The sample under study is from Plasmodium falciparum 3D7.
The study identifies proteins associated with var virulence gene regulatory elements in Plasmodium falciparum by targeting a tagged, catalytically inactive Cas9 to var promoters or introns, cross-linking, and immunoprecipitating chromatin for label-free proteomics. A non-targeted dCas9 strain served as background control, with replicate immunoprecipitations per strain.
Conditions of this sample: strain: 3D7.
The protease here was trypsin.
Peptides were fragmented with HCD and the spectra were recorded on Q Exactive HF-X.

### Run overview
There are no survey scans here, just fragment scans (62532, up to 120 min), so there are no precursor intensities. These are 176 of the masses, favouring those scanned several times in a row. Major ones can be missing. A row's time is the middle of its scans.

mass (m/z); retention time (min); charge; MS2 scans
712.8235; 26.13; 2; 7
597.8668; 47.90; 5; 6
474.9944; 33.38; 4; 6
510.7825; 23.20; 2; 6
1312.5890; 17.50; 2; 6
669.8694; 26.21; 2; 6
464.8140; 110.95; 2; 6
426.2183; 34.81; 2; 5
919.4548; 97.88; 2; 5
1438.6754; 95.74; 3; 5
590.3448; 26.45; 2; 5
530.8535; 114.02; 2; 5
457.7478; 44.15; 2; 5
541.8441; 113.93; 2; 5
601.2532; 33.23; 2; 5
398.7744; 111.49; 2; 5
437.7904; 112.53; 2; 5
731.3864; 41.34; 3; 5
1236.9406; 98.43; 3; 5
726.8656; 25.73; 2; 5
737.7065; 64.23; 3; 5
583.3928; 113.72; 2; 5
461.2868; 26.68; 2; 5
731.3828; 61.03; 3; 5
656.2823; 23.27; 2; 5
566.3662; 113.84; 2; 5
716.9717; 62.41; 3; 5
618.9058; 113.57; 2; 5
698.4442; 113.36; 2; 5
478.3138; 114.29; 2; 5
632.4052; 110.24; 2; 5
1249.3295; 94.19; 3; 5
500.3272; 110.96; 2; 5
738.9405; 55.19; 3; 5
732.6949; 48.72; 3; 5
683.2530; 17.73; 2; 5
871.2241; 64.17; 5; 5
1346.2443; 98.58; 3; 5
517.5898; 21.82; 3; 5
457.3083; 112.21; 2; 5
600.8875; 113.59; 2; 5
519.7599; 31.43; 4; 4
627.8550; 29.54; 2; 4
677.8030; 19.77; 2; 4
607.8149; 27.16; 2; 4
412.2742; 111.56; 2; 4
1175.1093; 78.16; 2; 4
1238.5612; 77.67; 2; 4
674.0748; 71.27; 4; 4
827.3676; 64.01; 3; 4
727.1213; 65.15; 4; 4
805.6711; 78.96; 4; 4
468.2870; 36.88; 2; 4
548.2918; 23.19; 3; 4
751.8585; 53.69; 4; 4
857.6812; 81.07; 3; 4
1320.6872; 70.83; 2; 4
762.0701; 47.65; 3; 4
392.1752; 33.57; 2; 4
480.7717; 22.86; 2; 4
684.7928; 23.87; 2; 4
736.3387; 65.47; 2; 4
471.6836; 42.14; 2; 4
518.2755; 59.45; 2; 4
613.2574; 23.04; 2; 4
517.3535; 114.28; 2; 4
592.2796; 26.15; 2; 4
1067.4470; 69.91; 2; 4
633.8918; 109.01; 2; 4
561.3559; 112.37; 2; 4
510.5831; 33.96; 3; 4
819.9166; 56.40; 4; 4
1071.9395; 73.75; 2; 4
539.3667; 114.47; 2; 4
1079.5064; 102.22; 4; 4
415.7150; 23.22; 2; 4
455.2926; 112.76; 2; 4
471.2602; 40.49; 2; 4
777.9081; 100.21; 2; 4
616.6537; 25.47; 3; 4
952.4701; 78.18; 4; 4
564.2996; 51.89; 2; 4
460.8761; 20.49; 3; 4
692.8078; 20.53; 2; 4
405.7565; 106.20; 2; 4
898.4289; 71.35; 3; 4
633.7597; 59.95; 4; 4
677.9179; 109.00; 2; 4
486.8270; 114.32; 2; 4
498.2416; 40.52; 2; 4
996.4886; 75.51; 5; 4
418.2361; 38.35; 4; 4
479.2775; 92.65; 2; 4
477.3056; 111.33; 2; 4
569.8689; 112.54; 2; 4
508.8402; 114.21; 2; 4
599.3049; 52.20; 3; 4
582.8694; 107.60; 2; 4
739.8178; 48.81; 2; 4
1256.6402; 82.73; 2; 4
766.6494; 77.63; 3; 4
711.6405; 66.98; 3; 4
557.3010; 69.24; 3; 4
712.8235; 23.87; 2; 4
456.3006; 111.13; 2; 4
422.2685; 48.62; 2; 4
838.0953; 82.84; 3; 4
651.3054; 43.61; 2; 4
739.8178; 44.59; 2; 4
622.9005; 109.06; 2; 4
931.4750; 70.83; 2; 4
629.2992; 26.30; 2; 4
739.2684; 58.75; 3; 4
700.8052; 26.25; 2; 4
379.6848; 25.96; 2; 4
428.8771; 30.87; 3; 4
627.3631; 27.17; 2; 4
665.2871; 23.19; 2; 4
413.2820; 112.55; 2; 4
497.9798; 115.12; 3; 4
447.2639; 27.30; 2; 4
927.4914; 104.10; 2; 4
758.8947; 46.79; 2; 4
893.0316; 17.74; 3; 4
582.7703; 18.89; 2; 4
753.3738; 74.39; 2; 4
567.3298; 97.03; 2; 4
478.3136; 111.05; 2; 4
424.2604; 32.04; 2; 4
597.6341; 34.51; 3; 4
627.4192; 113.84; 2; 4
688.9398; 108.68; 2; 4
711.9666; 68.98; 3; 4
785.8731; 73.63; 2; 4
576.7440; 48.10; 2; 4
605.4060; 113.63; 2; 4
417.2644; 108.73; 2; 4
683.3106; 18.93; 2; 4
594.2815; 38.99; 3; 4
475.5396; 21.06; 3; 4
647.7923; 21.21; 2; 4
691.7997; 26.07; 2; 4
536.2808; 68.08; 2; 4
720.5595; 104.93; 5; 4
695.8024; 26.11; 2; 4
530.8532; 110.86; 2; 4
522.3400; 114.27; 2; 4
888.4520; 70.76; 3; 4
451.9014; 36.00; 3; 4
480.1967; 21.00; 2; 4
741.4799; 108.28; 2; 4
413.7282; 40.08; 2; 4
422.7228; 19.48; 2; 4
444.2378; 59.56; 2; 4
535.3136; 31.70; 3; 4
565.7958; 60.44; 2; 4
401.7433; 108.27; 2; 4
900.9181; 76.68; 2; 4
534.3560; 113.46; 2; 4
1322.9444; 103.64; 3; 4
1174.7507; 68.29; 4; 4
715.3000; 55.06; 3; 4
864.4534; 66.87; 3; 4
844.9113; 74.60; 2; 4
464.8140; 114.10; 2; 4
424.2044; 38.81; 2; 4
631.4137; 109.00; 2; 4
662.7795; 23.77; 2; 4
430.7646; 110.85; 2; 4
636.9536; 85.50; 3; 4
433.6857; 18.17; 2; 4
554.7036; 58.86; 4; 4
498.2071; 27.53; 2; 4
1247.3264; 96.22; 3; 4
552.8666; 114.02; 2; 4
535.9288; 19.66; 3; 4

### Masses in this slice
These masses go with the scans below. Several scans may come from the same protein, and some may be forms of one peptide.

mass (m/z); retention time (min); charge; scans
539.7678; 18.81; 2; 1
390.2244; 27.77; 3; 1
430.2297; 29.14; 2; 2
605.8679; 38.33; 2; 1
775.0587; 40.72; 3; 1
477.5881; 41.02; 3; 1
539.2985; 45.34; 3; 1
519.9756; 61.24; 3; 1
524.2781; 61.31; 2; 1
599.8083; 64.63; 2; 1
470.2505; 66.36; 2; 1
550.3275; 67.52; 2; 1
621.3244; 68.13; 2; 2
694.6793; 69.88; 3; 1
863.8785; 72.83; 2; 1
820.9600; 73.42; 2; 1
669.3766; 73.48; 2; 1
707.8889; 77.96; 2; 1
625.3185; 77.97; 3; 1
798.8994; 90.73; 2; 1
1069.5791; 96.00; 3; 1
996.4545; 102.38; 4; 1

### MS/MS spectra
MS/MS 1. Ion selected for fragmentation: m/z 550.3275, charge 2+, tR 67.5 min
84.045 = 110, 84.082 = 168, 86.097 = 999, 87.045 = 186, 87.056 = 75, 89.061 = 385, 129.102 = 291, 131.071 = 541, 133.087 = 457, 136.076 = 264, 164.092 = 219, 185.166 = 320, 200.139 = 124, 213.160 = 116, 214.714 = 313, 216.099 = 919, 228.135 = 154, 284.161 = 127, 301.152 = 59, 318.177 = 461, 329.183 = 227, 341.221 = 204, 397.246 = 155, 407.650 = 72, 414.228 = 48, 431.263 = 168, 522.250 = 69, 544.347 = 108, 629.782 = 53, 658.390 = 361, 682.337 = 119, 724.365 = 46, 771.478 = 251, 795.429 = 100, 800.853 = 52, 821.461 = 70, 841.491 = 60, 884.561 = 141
Proposed peptides:
- TNLLNLINGK (prob. 99%)
Assignments:
* 84.082 = K-NH3 immonium
* 86.097 = L/I immonium
* 87.056 = N immonium
* 129.102 = y1-H2O
* 200.139 = int(NL-CO)
* 216.099 = b2
* 228.135 = int(NL)
* 301.152 = y3-NH3
* 318.177 = y3
* 329.183 = b3
* 341.221 = int(NLL)
* 431.263 = y4
* 544.347 = y5
* 658.390 = y6
* 771.478 = y7
* 884.561 = y8

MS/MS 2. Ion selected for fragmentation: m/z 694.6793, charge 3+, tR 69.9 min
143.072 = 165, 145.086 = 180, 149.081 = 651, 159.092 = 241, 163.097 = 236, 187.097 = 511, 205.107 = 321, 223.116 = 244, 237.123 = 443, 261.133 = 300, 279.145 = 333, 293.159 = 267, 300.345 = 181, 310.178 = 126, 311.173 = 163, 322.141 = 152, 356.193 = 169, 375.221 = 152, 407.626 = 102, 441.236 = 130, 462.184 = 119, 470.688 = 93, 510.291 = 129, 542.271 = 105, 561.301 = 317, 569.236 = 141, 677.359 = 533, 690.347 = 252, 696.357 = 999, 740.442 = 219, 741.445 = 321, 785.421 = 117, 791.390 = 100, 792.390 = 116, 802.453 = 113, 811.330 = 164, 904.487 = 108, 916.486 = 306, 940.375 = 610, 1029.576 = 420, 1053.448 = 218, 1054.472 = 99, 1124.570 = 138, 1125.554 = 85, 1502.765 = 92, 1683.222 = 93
Proposed peptides:
- DTHNTQNEILNQLWVEK (prob. 99%)
Assignments:
* 159.092 = W immonium
* 356.193 = int(LNQ)
* 375.221 = y3
* 462.184 = b8-NH3 2+
* 470.688 = b8 2+
* 542.271 = int(NQLW)
* 561.301 = y4
* 569.236 = b5
* 785.421 = y6-NH3
* 802.453 = y6
* 811.330 = b7
* 916.486 = y7
* 940.375 = b8
* 1029.576 = y8
* 1053.448 = b9

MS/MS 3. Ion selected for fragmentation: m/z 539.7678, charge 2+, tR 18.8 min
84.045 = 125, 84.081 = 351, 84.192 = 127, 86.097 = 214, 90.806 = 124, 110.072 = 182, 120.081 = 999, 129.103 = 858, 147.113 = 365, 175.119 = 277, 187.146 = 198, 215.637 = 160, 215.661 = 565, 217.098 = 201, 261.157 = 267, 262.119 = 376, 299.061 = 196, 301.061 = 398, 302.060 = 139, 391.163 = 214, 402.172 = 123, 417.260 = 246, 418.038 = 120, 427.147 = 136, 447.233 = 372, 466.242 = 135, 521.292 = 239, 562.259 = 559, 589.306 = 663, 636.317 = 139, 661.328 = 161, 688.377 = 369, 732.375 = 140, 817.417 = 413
Proposed peptides:
- FNEVGDKNR (prob. 99%)
Assignments:
* 84.045 = E-H2O immonium
* 84.081 = K-NH3 immonium
* 120.081 = F immonium
* 175.119 = y1
* 262.119 = b2
* 391.163 = b3
* 417.260 = y3
* 589.306 = y5
* 688.377 = y6
* 817.417 = y7

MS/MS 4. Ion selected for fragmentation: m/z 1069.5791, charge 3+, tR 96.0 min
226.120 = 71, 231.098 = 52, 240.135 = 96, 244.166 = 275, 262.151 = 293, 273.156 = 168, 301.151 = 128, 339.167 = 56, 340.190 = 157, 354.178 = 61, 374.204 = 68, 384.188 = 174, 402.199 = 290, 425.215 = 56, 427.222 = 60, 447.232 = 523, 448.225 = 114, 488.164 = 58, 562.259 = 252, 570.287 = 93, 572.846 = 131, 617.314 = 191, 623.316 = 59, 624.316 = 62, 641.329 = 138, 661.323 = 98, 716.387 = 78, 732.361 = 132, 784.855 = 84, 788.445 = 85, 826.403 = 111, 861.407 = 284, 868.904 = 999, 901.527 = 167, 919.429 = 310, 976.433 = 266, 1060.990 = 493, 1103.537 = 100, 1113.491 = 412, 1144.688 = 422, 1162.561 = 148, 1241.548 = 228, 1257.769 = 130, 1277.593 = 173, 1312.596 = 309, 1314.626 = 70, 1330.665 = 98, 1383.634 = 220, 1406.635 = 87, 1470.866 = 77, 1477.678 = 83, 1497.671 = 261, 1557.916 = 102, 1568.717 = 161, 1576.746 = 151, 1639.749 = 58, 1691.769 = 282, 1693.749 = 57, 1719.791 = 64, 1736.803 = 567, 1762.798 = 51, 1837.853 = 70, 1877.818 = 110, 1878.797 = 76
Proposed peptides:
- NDEELNKFLAGVTFASGGVLPNIHNVLLPK (prob. 90%)
Assignments:
* 244.166 = y2
* 488.164 = b4
* 572.846 = y10 2+
* 1103.537 = b9
* 1144.688 = y10
* 1257.769 = y11
* 1330.665 = b12
* 1557.916 = y15

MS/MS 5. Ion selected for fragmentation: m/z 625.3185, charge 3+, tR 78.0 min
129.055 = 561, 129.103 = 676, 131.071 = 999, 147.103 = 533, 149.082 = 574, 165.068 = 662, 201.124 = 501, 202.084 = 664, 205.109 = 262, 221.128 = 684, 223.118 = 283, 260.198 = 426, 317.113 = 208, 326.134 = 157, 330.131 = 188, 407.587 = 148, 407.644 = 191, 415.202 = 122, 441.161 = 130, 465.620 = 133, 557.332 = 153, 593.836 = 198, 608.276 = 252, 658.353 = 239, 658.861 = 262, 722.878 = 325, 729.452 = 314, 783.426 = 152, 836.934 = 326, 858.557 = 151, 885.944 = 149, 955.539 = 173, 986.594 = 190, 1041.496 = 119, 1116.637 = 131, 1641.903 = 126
Proposed peptides:
- NSDIEEAEEKLNEILK (prob. 99%)
Assignments:
* 129.103 = y1-H2O
* 202.084 = b2
* 260.198 = y2
* 317.113 = b3
* 330.131 = int(EEA)
* 593.836 = y10 2+
* 658.353 = y11 2+
* 722.878 = y12 2+
* 729.452 = y6
* 836.934 = y14 2+
* 986.594 = y8

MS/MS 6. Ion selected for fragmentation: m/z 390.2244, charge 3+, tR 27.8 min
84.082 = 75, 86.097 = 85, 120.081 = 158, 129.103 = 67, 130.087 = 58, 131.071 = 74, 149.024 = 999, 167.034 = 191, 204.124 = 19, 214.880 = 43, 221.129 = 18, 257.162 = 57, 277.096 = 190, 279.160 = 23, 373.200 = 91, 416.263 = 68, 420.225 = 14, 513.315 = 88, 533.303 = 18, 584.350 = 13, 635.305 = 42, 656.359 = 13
Proposed peptides:
- KAHFTAPAGLR (prob. 90%)
Assignments:
* 84.082 = K-NH3 immonium
* 86.097 = L/I immonium
* 120.081 = F immonium
* 257.162 = y5 2+
* 416.263 = y4
* 513.315 = y5
* 584.350 = y6
* 656.359 = b6

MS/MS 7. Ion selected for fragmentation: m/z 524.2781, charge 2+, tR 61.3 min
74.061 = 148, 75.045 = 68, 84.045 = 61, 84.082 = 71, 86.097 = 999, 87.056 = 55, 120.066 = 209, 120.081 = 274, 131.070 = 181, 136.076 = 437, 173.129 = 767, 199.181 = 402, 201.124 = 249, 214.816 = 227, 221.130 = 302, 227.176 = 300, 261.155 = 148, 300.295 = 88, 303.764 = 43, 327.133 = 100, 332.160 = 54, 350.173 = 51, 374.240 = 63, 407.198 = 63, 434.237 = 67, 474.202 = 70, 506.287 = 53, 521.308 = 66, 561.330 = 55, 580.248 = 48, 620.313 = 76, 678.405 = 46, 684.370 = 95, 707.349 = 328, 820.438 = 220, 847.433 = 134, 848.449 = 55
Proposed peptides:
- SLYYFLNK (prob. 99%)
Assignments:
* 84.082 = K-NH3 immonium
* 86.097 = L/I immonium
* 87.056 = N immonium
* 120.081 = F immonium
* 136.076 = Y immonium
* 173.129 = a2
* 201.124 = b2
* 261.155 = y2
* 327.133 = int(YY)
* 374.240 = y3
* 474.202 = int(YYF)
* 521.308 = y4
* 684.370 = y5
* 847.433 = y6

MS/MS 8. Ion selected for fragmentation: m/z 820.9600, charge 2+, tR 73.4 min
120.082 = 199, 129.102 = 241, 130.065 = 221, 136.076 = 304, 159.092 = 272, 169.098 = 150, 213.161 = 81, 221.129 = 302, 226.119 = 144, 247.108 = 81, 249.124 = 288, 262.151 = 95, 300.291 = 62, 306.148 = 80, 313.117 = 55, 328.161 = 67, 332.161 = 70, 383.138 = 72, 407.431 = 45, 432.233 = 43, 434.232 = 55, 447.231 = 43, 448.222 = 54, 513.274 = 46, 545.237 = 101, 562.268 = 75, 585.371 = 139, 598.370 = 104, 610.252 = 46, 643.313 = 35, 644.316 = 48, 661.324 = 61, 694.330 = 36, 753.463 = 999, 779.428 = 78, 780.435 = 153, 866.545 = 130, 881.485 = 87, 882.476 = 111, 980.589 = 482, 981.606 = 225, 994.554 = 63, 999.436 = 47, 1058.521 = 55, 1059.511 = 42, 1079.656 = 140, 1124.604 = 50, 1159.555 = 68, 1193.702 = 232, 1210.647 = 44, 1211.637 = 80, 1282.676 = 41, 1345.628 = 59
Proposed peptides:
- TFAQNVNIPAPLLSR (prob. 99%)
Assignments:
* 120.082 = F immonium
* 169.098 = int(PA)
* 221.129 = a2
* 249.124 = b2
* 262.151 = y2
* 328.161 = int(NVN)
* 448.222 = b4
* 545.237 = b5-NH3
* 562.268 = b5
* 585.371 = y5
* 643.313 = b6-H2O
* 661.324 = b6
* 753.463 = y7
* 866.545 = y8
* 980.589 = y9
* 1079.656 = y10
* 1193.702 = y11

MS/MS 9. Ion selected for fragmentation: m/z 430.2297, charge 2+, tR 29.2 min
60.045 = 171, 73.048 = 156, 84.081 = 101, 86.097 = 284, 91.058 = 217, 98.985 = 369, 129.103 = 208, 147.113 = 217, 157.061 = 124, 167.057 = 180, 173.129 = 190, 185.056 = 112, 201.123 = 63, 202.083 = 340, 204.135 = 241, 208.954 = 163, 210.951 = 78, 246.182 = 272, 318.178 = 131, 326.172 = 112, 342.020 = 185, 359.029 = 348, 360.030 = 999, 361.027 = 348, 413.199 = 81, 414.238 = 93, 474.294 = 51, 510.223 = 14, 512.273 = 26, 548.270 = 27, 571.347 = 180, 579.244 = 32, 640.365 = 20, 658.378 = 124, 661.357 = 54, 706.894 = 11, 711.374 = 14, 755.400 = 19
Proposed peptides:
- SNSPLDVK (prob. 99%)
Assignments:
* 60.045 = a1
* 84.081 = K-NH3 immonium
* 86.097 = L/I immonium
* 129.103 = y1-H2O
* 147.113 = y1
* 185.056 = b2-NH3
* 202.083 = b2
* 246.182 = y2
* 326.172 = int(PLD)
* 474.294 = y4
* 571.347 = y5
* 640.365 = y6-H2O
* 658.378 = y6
* 755.400 = y7-NH3

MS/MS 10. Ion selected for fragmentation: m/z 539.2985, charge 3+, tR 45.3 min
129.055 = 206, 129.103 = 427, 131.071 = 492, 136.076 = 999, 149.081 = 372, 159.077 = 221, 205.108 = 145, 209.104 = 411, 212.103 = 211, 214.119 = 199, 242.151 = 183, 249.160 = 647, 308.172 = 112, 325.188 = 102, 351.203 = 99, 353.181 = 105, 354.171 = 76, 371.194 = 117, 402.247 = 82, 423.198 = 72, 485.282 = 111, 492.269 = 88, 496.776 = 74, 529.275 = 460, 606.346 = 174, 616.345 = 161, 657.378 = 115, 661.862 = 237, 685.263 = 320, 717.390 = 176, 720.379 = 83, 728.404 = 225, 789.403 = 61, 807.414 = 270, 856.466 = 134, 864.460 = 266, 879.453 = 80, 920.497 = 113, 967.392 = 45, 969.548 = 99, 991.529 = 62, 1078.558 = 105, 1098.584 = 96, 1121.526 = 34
Proposed peptides:
- YLQLELQAKPQER (prob. 99%)
Assignments:
* 136.076 = Y immonium
* 249.160 = a2
* 353.181 = int(QLE-H2O)
* 371.194 = int(QLE)
* 485.282 = y8 2+
* 529.275 = y4
* 606.346 = y10 2+
* 657.378 = y5
* 661.862 = y11-NH3 2+
* 728.404 = y6
* 856.466 = y7
* 969.548 = y8
* 1098.584 = y9
Likely interfering peptide: VNFTVDQVR, charge 2, m/z 539.29; its peaks: b2 214.119, y3 402.247, y5 616.345, y6 717.390, y7 864.460

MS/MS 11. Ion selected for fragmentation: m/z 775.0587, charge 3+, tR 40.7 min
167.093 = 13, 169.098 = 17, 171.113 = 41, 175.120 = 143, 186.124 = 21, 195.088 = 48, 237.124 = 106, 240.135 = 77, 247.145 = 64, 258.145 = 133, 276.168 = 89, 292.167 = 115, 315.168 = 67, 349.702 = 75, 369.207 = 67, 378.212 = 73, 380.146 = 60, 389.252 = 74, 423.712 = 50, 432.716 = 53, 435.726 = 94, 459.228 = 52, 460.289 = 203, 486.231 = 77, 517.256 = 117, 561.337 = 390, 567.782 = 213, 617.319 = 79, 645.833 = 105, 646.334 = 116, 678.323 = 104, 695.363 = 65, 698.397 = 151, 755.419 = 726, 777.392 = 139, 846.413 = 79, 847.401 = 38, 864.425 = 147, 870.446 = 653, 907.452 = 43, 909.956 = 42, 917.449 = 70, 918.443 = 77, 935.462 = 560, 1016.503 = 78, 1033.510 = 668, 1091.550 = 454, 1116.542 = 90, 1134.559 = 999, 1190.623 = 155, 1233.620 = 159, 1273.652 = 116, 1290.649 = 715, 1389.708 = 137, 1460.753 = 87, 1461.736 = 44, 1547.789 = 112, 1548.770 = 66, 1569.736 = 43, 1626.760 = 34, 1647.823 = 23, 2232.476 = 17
Proposed peptides: not identified

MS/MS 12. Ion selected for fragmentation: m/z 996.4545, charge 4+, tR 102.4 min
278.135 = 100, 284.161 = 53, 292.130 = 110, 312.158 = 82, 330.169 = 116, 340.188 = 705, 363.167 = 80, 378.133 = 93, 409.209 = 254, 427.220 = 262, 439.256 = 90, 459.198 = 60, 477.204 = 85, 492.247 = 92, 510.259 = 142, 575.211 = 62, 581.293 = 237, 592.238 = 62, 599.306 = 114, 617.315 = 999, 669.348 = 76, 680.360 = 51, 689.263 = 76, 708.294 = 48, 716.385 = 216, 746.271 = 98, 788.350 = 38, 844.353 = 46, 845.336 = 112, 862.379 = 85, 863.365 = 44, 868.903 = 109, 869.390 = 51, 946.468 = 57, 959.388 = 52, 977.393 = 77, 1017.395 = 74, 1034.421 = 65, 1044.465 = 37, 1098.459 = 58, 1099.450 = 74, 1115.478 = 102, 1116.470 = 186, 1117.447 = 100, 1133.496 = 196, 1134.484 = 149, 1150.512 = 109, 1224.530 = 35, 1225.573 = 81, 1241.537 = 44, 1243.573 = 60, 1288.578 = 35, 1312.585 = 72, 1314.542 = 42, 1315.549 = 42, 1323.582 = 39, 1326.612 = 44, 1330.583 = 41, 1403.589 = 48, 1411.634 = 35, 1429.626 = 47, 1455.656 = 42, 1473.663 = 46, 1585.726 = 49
Proposed peptides: no peptide assigned

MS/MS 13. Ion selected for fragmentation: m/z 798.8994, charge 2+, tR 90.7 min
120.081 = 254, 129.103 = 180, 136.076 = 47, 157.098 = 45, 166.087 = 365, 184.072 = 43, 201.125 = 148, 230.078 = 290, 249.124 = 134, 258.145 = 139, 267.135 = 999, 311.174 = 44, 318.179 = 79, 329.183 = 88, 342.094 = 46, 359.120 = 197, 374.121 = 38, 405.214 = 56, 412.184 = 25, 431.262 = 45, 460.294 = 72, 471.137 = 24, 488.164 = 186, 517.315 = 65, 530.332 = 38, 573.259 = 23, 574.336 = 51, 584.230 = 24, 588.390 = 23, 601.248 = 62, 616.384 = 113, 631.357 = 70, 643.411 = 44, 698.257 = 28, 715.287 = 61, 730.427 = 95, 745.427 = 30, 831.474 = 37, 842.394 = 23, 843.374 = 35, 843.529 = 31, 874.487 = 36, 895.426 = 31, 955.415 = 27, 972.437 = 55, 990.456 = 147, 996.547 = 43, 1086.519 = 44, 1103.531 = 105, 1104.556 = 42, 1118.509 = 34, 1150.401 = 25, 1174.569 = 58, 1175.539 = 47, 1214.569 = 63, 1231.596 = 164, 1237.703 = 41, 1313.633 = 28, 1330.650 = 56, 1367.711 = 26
Compared with scan 4, the neutral mass is about 1609.93 Da lighter. The peaks in common include scan 4's b4, b9 and b12.
Proposed peptides:
- NDEELNKFLAGVTF (prob. 99%)
Assignments:
* 120.081 = F immonium
* 129.103 = int(GV-CO)
* 157.098 = int(GV)
* 166.087 = y1
* 201.125 = int(VT)
* 230.078 = b2
* 249.124 = y2-H2O
* 258.145 = int(GVT)
* 267.135 = y2
* 329.183 = int(AGVT)
* 342.094 = b3-NH3
* 359.120 = b3
* 374.121 = int(DEE)
* 405.214 = y4-H2O
* 460.294 = int(KFLA)
* 471.137 = b4-NH3
* 488.164 = b4
* 584.230 = b5-NH3
* 601.248 = b5
* 698.257 = b6-NH3
* 715.287 = b6
* 843.374 = b7
* 972.437 = b8-H2O
* 990.456 = b8
* 996.547 = y9
* 1086.519 = b9-NH3
* 1103.531 = b9
* 1174.569 = b10
* 1214.569 = b11-NH3
* 1231.596 = b11
* 1313.633 = b12-NH3
* 1330.650 = b12
* 1367.711 = y12

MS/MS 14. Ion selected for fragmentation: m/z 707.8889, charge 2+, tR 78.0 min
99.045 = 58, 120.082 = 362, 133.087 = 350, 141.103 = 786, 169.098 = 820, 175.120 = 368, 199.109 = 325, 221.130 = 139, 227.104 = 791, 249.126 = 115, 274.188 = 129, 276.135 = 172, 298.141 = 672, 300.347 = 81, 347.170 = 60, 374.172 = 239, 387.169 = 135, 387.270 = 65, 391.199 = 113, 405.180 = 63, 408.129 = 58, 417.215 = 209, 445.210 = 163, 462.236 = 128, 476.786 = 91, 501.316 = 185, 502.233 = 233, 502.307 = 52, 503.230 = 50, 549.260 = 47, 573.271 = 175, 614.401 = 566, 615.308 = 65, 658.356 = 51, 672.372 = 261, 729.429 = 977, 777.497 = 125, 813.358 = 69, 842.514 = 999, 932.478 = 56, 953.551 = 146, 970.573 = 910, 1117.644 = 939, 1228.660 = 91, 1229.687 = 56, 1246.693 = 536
Proposed peptides:
- APEFQIDLNIVR (prob. 99%)
Assignments:
* 120.082 = F immonium
* 141.103 = a2
* 169.098 = b2
* 175.120 = y1
* 199.109 = int(PE-CO)
* 227.104 = int(PE)
* 274.188 = y2
* 276.135 = int(FQ)
* 298.141 = b3
* 374.172 = int(PEF)
* 387.169 = int(EFQ-H2O)
* 387.270 = y3
* 405.180 = int(EFQ)
* 417.215 = a4
* 445.210 = b4
* 476.786 = y8-H2O 2+
* 501.316 = y4
* 502.233 = int(PEFQ)
* 573.271 = b5
* 614.401 = y5
* 672.372 = y11 2+
* 729.429 = y6
* 842.514 = y7
* 953.551 = y8-NH3
* 970.573 = y8
* 1117.644 = y9
* 1246.693 = y10

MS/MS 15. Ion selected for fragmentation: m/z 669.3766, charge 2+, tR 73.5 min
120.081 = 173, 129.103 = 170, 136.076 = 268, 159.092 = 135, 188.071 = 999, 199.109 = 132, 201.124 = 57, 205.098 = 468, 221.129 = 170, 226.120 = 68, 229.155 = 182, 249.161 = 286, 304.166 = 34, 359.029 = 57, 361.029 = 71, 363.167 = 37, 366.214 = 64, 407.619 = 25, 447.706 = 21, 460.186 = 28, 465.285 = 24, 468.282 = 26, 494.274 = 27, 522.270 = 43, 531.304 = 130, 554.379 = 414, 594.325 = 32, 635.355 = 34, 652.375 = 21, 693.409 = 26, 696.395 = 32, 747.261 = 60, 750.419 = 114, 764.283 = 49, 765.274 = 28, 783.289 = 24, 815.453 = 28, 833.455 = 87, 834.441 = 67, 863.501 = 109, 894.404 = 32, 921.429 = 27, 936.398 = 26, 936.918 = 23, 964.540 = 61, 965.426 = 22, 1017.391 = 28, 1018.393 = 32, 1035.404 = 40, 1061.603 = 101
Proposed peptides:
- YIPTLGVEVHPL (prob. 99%)
Assignments:
* 136.076 = Y immonium
* 229.155 = y2
* 249.161 = a2
* 366.214 = y3
* 465.285 = y4
* 468.282 = int(PTLGV)
* 531.304 = y10 2+
* 594.325 = y5
* 750.419 = y7
* 863.501 = y8
* 964.540 = y9
* 1061.603 = y10

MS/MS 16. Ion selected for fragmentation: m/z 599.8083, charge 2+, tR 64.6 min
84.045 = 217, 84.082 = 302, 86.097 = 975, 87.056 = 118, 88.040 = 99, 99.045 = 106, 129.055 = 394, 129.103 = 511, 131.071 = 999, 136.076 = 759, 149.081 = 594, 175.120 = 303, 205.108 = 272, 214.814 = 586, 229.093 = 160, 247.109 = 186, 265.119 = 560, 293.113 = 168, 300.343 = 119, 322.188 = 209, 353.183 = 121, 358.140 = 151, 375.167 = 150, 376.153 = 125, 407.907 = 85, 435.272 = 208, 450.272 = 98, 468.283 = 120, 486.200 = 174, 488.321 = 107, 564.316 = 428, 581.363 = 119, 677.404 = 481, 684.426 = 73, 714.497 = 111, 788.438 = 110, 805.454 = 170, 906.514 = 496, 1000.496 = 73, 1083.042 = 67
Proposed peptides:
- EYTQLEIFR (prob. 99%)
Assignments:
* 84.045 = E-H2O immonium
* 86.097 = L/I immonium
* 136.076 = Y immonium
* 175.120 = y1
* 265.119 = a2
* 293.113 = b2
* 322.188 = y2
* 376.153 = b3-H2O
* 435.272 = y3
* 564.316 = y4
* 677.404 = y5
* 788.438 = y6-NH3
* 805.454 = y6
* 906.514 = y7

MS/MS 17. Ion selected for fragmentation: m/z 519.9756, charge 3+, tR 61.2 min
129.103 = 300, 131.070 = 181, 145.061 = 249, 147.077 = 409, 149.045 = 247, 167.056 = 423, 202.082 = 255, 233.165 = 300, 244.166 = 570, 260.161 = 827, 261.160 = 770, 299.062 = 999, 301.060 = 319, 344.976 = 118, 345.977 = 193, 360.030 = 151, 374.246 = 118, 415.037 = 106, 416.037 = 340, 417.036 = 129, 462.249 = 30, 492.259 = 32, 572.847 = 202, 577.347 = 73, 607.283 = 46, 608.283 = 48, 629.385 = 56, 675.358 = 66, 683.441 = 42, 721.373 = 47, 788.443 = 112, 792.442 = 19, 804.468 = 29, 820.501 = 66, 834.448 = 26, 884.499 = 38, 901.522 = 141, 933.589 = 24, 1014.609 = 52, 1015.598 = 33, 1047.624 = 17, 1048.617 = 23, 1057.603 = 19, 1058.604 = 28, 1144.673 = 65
Against scan 4, this peptide measures about 1648.81 Da lighter. Shared peaks include that scan's y2, y10 and y10 2+.
Proposed peptides:
- SGGVLPNIHNVLLPK (prob. 99%)
Assignments:
* 129.103 = y1-H2O
* 145.061 = b2
* 202.082 = b3
* 244.166 = y2
* 572.847 = y10 2+
* 629.385 = y11 2+
* 683.441 = y6
* 820.501 = y7
* 933.589 = y8
* 1047.624 = y9
* 1144.673 = y10

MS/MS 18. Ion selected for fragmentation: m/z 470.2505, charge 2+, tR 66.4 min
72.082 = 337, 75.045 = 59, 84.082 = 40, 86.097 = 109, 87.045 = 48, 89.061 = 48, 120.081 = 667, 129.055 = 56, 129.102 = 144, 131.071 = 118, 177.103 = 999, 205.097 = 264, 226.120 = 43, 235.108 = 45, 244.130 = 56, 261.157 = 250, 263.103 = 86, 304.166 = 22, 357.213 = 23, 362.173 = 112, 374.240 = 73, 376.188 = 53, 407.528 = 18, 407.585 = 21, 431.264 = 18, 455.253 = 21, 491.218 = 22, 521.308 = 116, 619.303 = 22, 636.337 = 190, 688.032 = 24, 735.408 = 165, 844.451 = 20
Proposed peptides:
- GFVDFLNK (prob. 99%)
Assignments:
* 72.082 = V immonium
* 84.082 = K-NH3 immonium
* 86.097 = L/I immonium
* 120.081 = F immonium
* 129.102 = y1-H2O
* 177.103 = a2
* 205.097 = b2
* 235.108 = int(DF-CO)
* 244.130 = y2-NH3
* 261.157 = y2
* 263.103 = int(DF)
* 304.166 = b3
* 357.213 = y3-NH3
* 362.173 = int(FVD)
* 374.240 = y3
* 376.188 = int(DFL)
* 521.308 = y4
* 619.303 = y5-NH3
* 636.337 = y5
* 735.408 = y6

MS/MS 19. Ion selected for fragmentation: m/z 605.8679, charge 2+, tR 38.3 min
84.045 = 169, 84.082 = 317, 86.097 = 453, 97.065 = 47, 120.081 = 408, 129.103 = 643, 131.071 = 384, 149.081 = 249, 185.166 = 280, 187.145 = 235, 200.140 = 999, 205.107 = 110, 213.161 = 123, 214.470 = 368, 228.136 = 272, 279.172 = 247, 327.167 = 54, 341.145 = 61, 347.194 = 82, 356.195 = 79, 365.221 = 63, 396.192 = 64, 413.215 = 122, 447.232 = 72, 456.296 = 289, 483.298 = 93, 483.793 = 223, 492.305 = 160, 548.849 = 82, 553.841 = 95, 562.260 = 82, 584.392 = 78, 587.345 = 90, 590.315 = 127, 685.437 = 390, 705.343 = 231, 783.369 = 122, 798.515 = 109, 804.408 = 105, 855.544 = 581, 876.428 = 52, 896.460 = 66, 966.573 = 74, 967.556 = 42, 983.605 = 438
Proposed peptides: no reliable match

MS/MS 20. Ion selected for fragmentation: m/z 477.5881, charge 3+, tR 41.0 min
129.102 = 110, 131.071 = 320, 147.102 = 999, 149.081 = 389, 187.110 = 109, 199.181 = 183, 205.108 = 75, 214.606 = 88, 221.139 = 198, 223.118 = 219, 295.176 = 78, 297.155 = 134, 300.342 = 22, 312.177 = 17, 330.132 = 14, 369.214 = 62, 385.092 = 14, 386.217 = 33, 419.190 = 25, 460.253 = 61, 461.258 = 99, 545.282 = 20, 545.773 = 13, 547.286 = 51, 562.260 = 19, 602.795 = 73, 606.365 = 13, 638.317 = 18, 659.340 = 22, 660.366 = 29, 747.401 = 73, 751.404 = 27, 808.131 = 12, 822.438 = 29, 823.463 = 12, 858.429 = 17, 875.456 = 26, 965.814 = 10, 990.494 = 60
Proposed peptides:
- IIDVDQSLKEDR (prob. 99%)
Assignments:
* 199.181 = a2
* 419.190 = y3
* 545.282 = y9 2+
* 547.286 = y4
* 602.795 = y10 2+
* 659.340 = y11 2+
* 660.366 = y5
* 747.401 = y6
* 858.429 = y7-NH3
* 875.456 = y7
* 990.494 = y8

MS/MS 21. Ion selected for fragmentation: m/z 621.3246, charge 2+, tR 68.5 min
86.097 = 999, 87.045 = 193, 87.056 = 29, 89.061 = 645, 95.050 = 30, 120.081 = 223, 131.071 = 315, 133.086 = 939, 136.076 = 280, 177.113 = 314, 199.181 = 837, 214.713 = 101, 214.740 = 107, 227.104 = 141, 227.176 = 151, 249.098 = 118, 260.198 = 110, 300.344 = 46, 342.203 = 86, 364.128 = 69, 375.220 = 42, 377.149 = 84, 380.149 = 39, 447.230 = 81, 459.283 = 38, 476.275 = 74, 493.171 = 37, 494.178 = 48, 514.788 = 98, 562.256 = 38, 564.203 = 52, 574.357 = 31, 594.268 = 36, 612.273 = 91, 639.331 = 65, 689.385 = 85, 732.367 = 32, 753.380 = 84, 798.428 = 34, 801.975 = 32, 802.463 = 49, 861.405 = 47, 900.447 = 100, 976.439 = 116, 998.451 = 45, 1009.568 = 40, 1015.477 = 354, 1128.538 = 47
Proposed peptides:
- LIDFNYTDLK (prob. 99%)
Assignments:
* 86.097 = L/I immonium
* 87.056 = N immonium
* 120.081 = F immonium
* 136.076 = Y immonium
* 199.181 = a2
* 227.176 = b2
* 260.198 = y2
* 342.203 = b3
* 375.220 = y3
* 377.149 = int(DFN)
* 380.149 = int(YTD)
* 476.275 = y4
* 639.331 = y5
* 753.380 = y6
* 900.447 = y7
* 998.451 = y8-NH3
* 1015.477 = y8

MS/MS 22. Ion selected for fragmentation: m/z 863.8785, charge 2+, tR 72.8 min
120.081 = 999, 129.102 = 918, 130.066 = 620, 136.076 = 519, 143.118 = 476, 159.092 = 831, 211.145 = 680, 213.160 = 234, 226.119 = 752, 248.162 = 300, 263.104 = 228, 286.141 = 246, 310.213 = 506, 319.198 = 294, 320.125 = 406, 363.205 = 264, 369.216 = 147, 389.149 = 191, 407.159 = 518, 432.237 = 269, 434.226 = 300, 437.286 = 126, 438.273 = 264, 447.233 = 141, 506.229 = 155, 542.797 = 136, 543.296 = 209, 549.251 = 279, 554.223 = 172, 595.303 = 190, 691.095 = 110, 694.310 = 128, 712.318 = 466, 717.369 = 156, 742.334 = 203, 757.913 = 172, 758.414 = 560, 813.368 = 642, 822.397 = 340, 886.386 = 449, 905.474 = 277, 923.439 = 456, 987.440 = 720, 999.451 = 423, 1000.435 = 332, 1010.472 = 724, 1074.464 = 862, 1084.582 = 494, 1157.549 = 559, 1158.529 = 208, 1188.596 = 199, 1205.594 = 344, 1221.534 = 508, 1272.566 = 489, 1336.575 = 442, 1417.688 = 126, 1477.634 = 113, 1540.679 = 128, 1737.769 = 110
Proposed peptides: no confident match

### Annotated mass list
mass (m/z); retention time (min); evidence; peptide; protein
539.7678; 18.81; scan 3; FNEVGDKNR; Protein disulfide-isomerase (C0H4Y6)
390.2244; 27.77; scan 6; KAHFTAPAGLR; 60S ribosomal protein L26, putative (O77364)
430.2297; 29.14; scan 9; SNSPLDVK; Succinate dehydrogenase subunit 4, putative (Q8IJU2)
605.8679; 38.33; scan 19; unassigned; -
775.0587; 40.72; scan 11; unassigned; -
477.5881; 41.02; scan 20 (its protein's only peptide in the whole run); IIDVDQSLKEDR; Protein transport protein SEC61 subunit alpha (Q8IDN6) (rests on one peptide)
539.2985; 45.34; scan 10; YLQLELQAKPQER; Rhoptry neck protein 3 (Q8I4R5)
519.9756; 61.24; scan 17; SGGVLPNIHNVLLPK; Histone H2A (P40282)
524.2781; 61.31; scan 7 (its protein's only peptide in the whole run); SLYYFLNK; Uncharacterized protein (Q8IJR2) (rests on one peptide)
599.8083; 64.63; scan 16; EYTQLEIFR; Eukaryotic translation initiation factor 3 subunit B (Q8I3T1)
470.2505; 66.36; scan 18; GFVDFLNK; Protein disulfide-isomerase (C0H4Y6)
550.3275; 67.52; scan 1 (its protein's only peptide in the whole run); TNLLNLINGK; IscS (rests on one peptide)
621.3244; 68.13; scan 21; LIDFNYTDLK; EF-hand calcium-binding domain-containing protein, putative (Q8IJF4)
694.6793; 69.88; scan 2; DTHNTQNEILNQLWVEK; Replication factor C subunit 1 (O96271)
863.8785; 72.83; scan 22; unassigned; -
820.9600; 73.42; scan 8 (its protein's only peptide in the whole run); TFAQNVNIPAPLLSR; DNA replication licensing factor MCM6 (Q8IDF0) (rests on one peptide)
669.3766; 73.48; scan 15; YIPTLGVEVHPL; GTP-binding nuclear protein Ran (P38545)
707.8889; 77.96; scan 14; APEFQIDLNIVR; GTP-binding nuclear protein Ran (P38545)
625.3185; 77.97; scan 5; NSDIEEAEEKLNEILK; PRE-binding protein (Q8IJS7)
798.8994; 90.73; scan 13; NDEELNKFLAGVTF; Histone H2A (P40282)
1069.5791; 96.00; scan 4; NDEELNKFLAGVTFASGGVLPNIHNVLLPK; Histone H2A (P40282)
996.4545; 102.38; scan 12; unassigned; -

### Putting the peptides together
- Scans 3 and 18: 2 peptides of Protein disulfide-isomerase (PF3D7_0827900, C0H4Y6). These scans cover residues 176-184 and 453-460 of its 483 residues.
- Scans 4, 13 and 17: 3 peptides of Histone H2A (P40282). These scans cover residues 90-119 of its 132 residues.
- Scans 14 and 15: 2 peptides of GTP-binding nuclear protein Ran (P38545). These scans cover residues 38-49 and 182-193 of its 214 residues.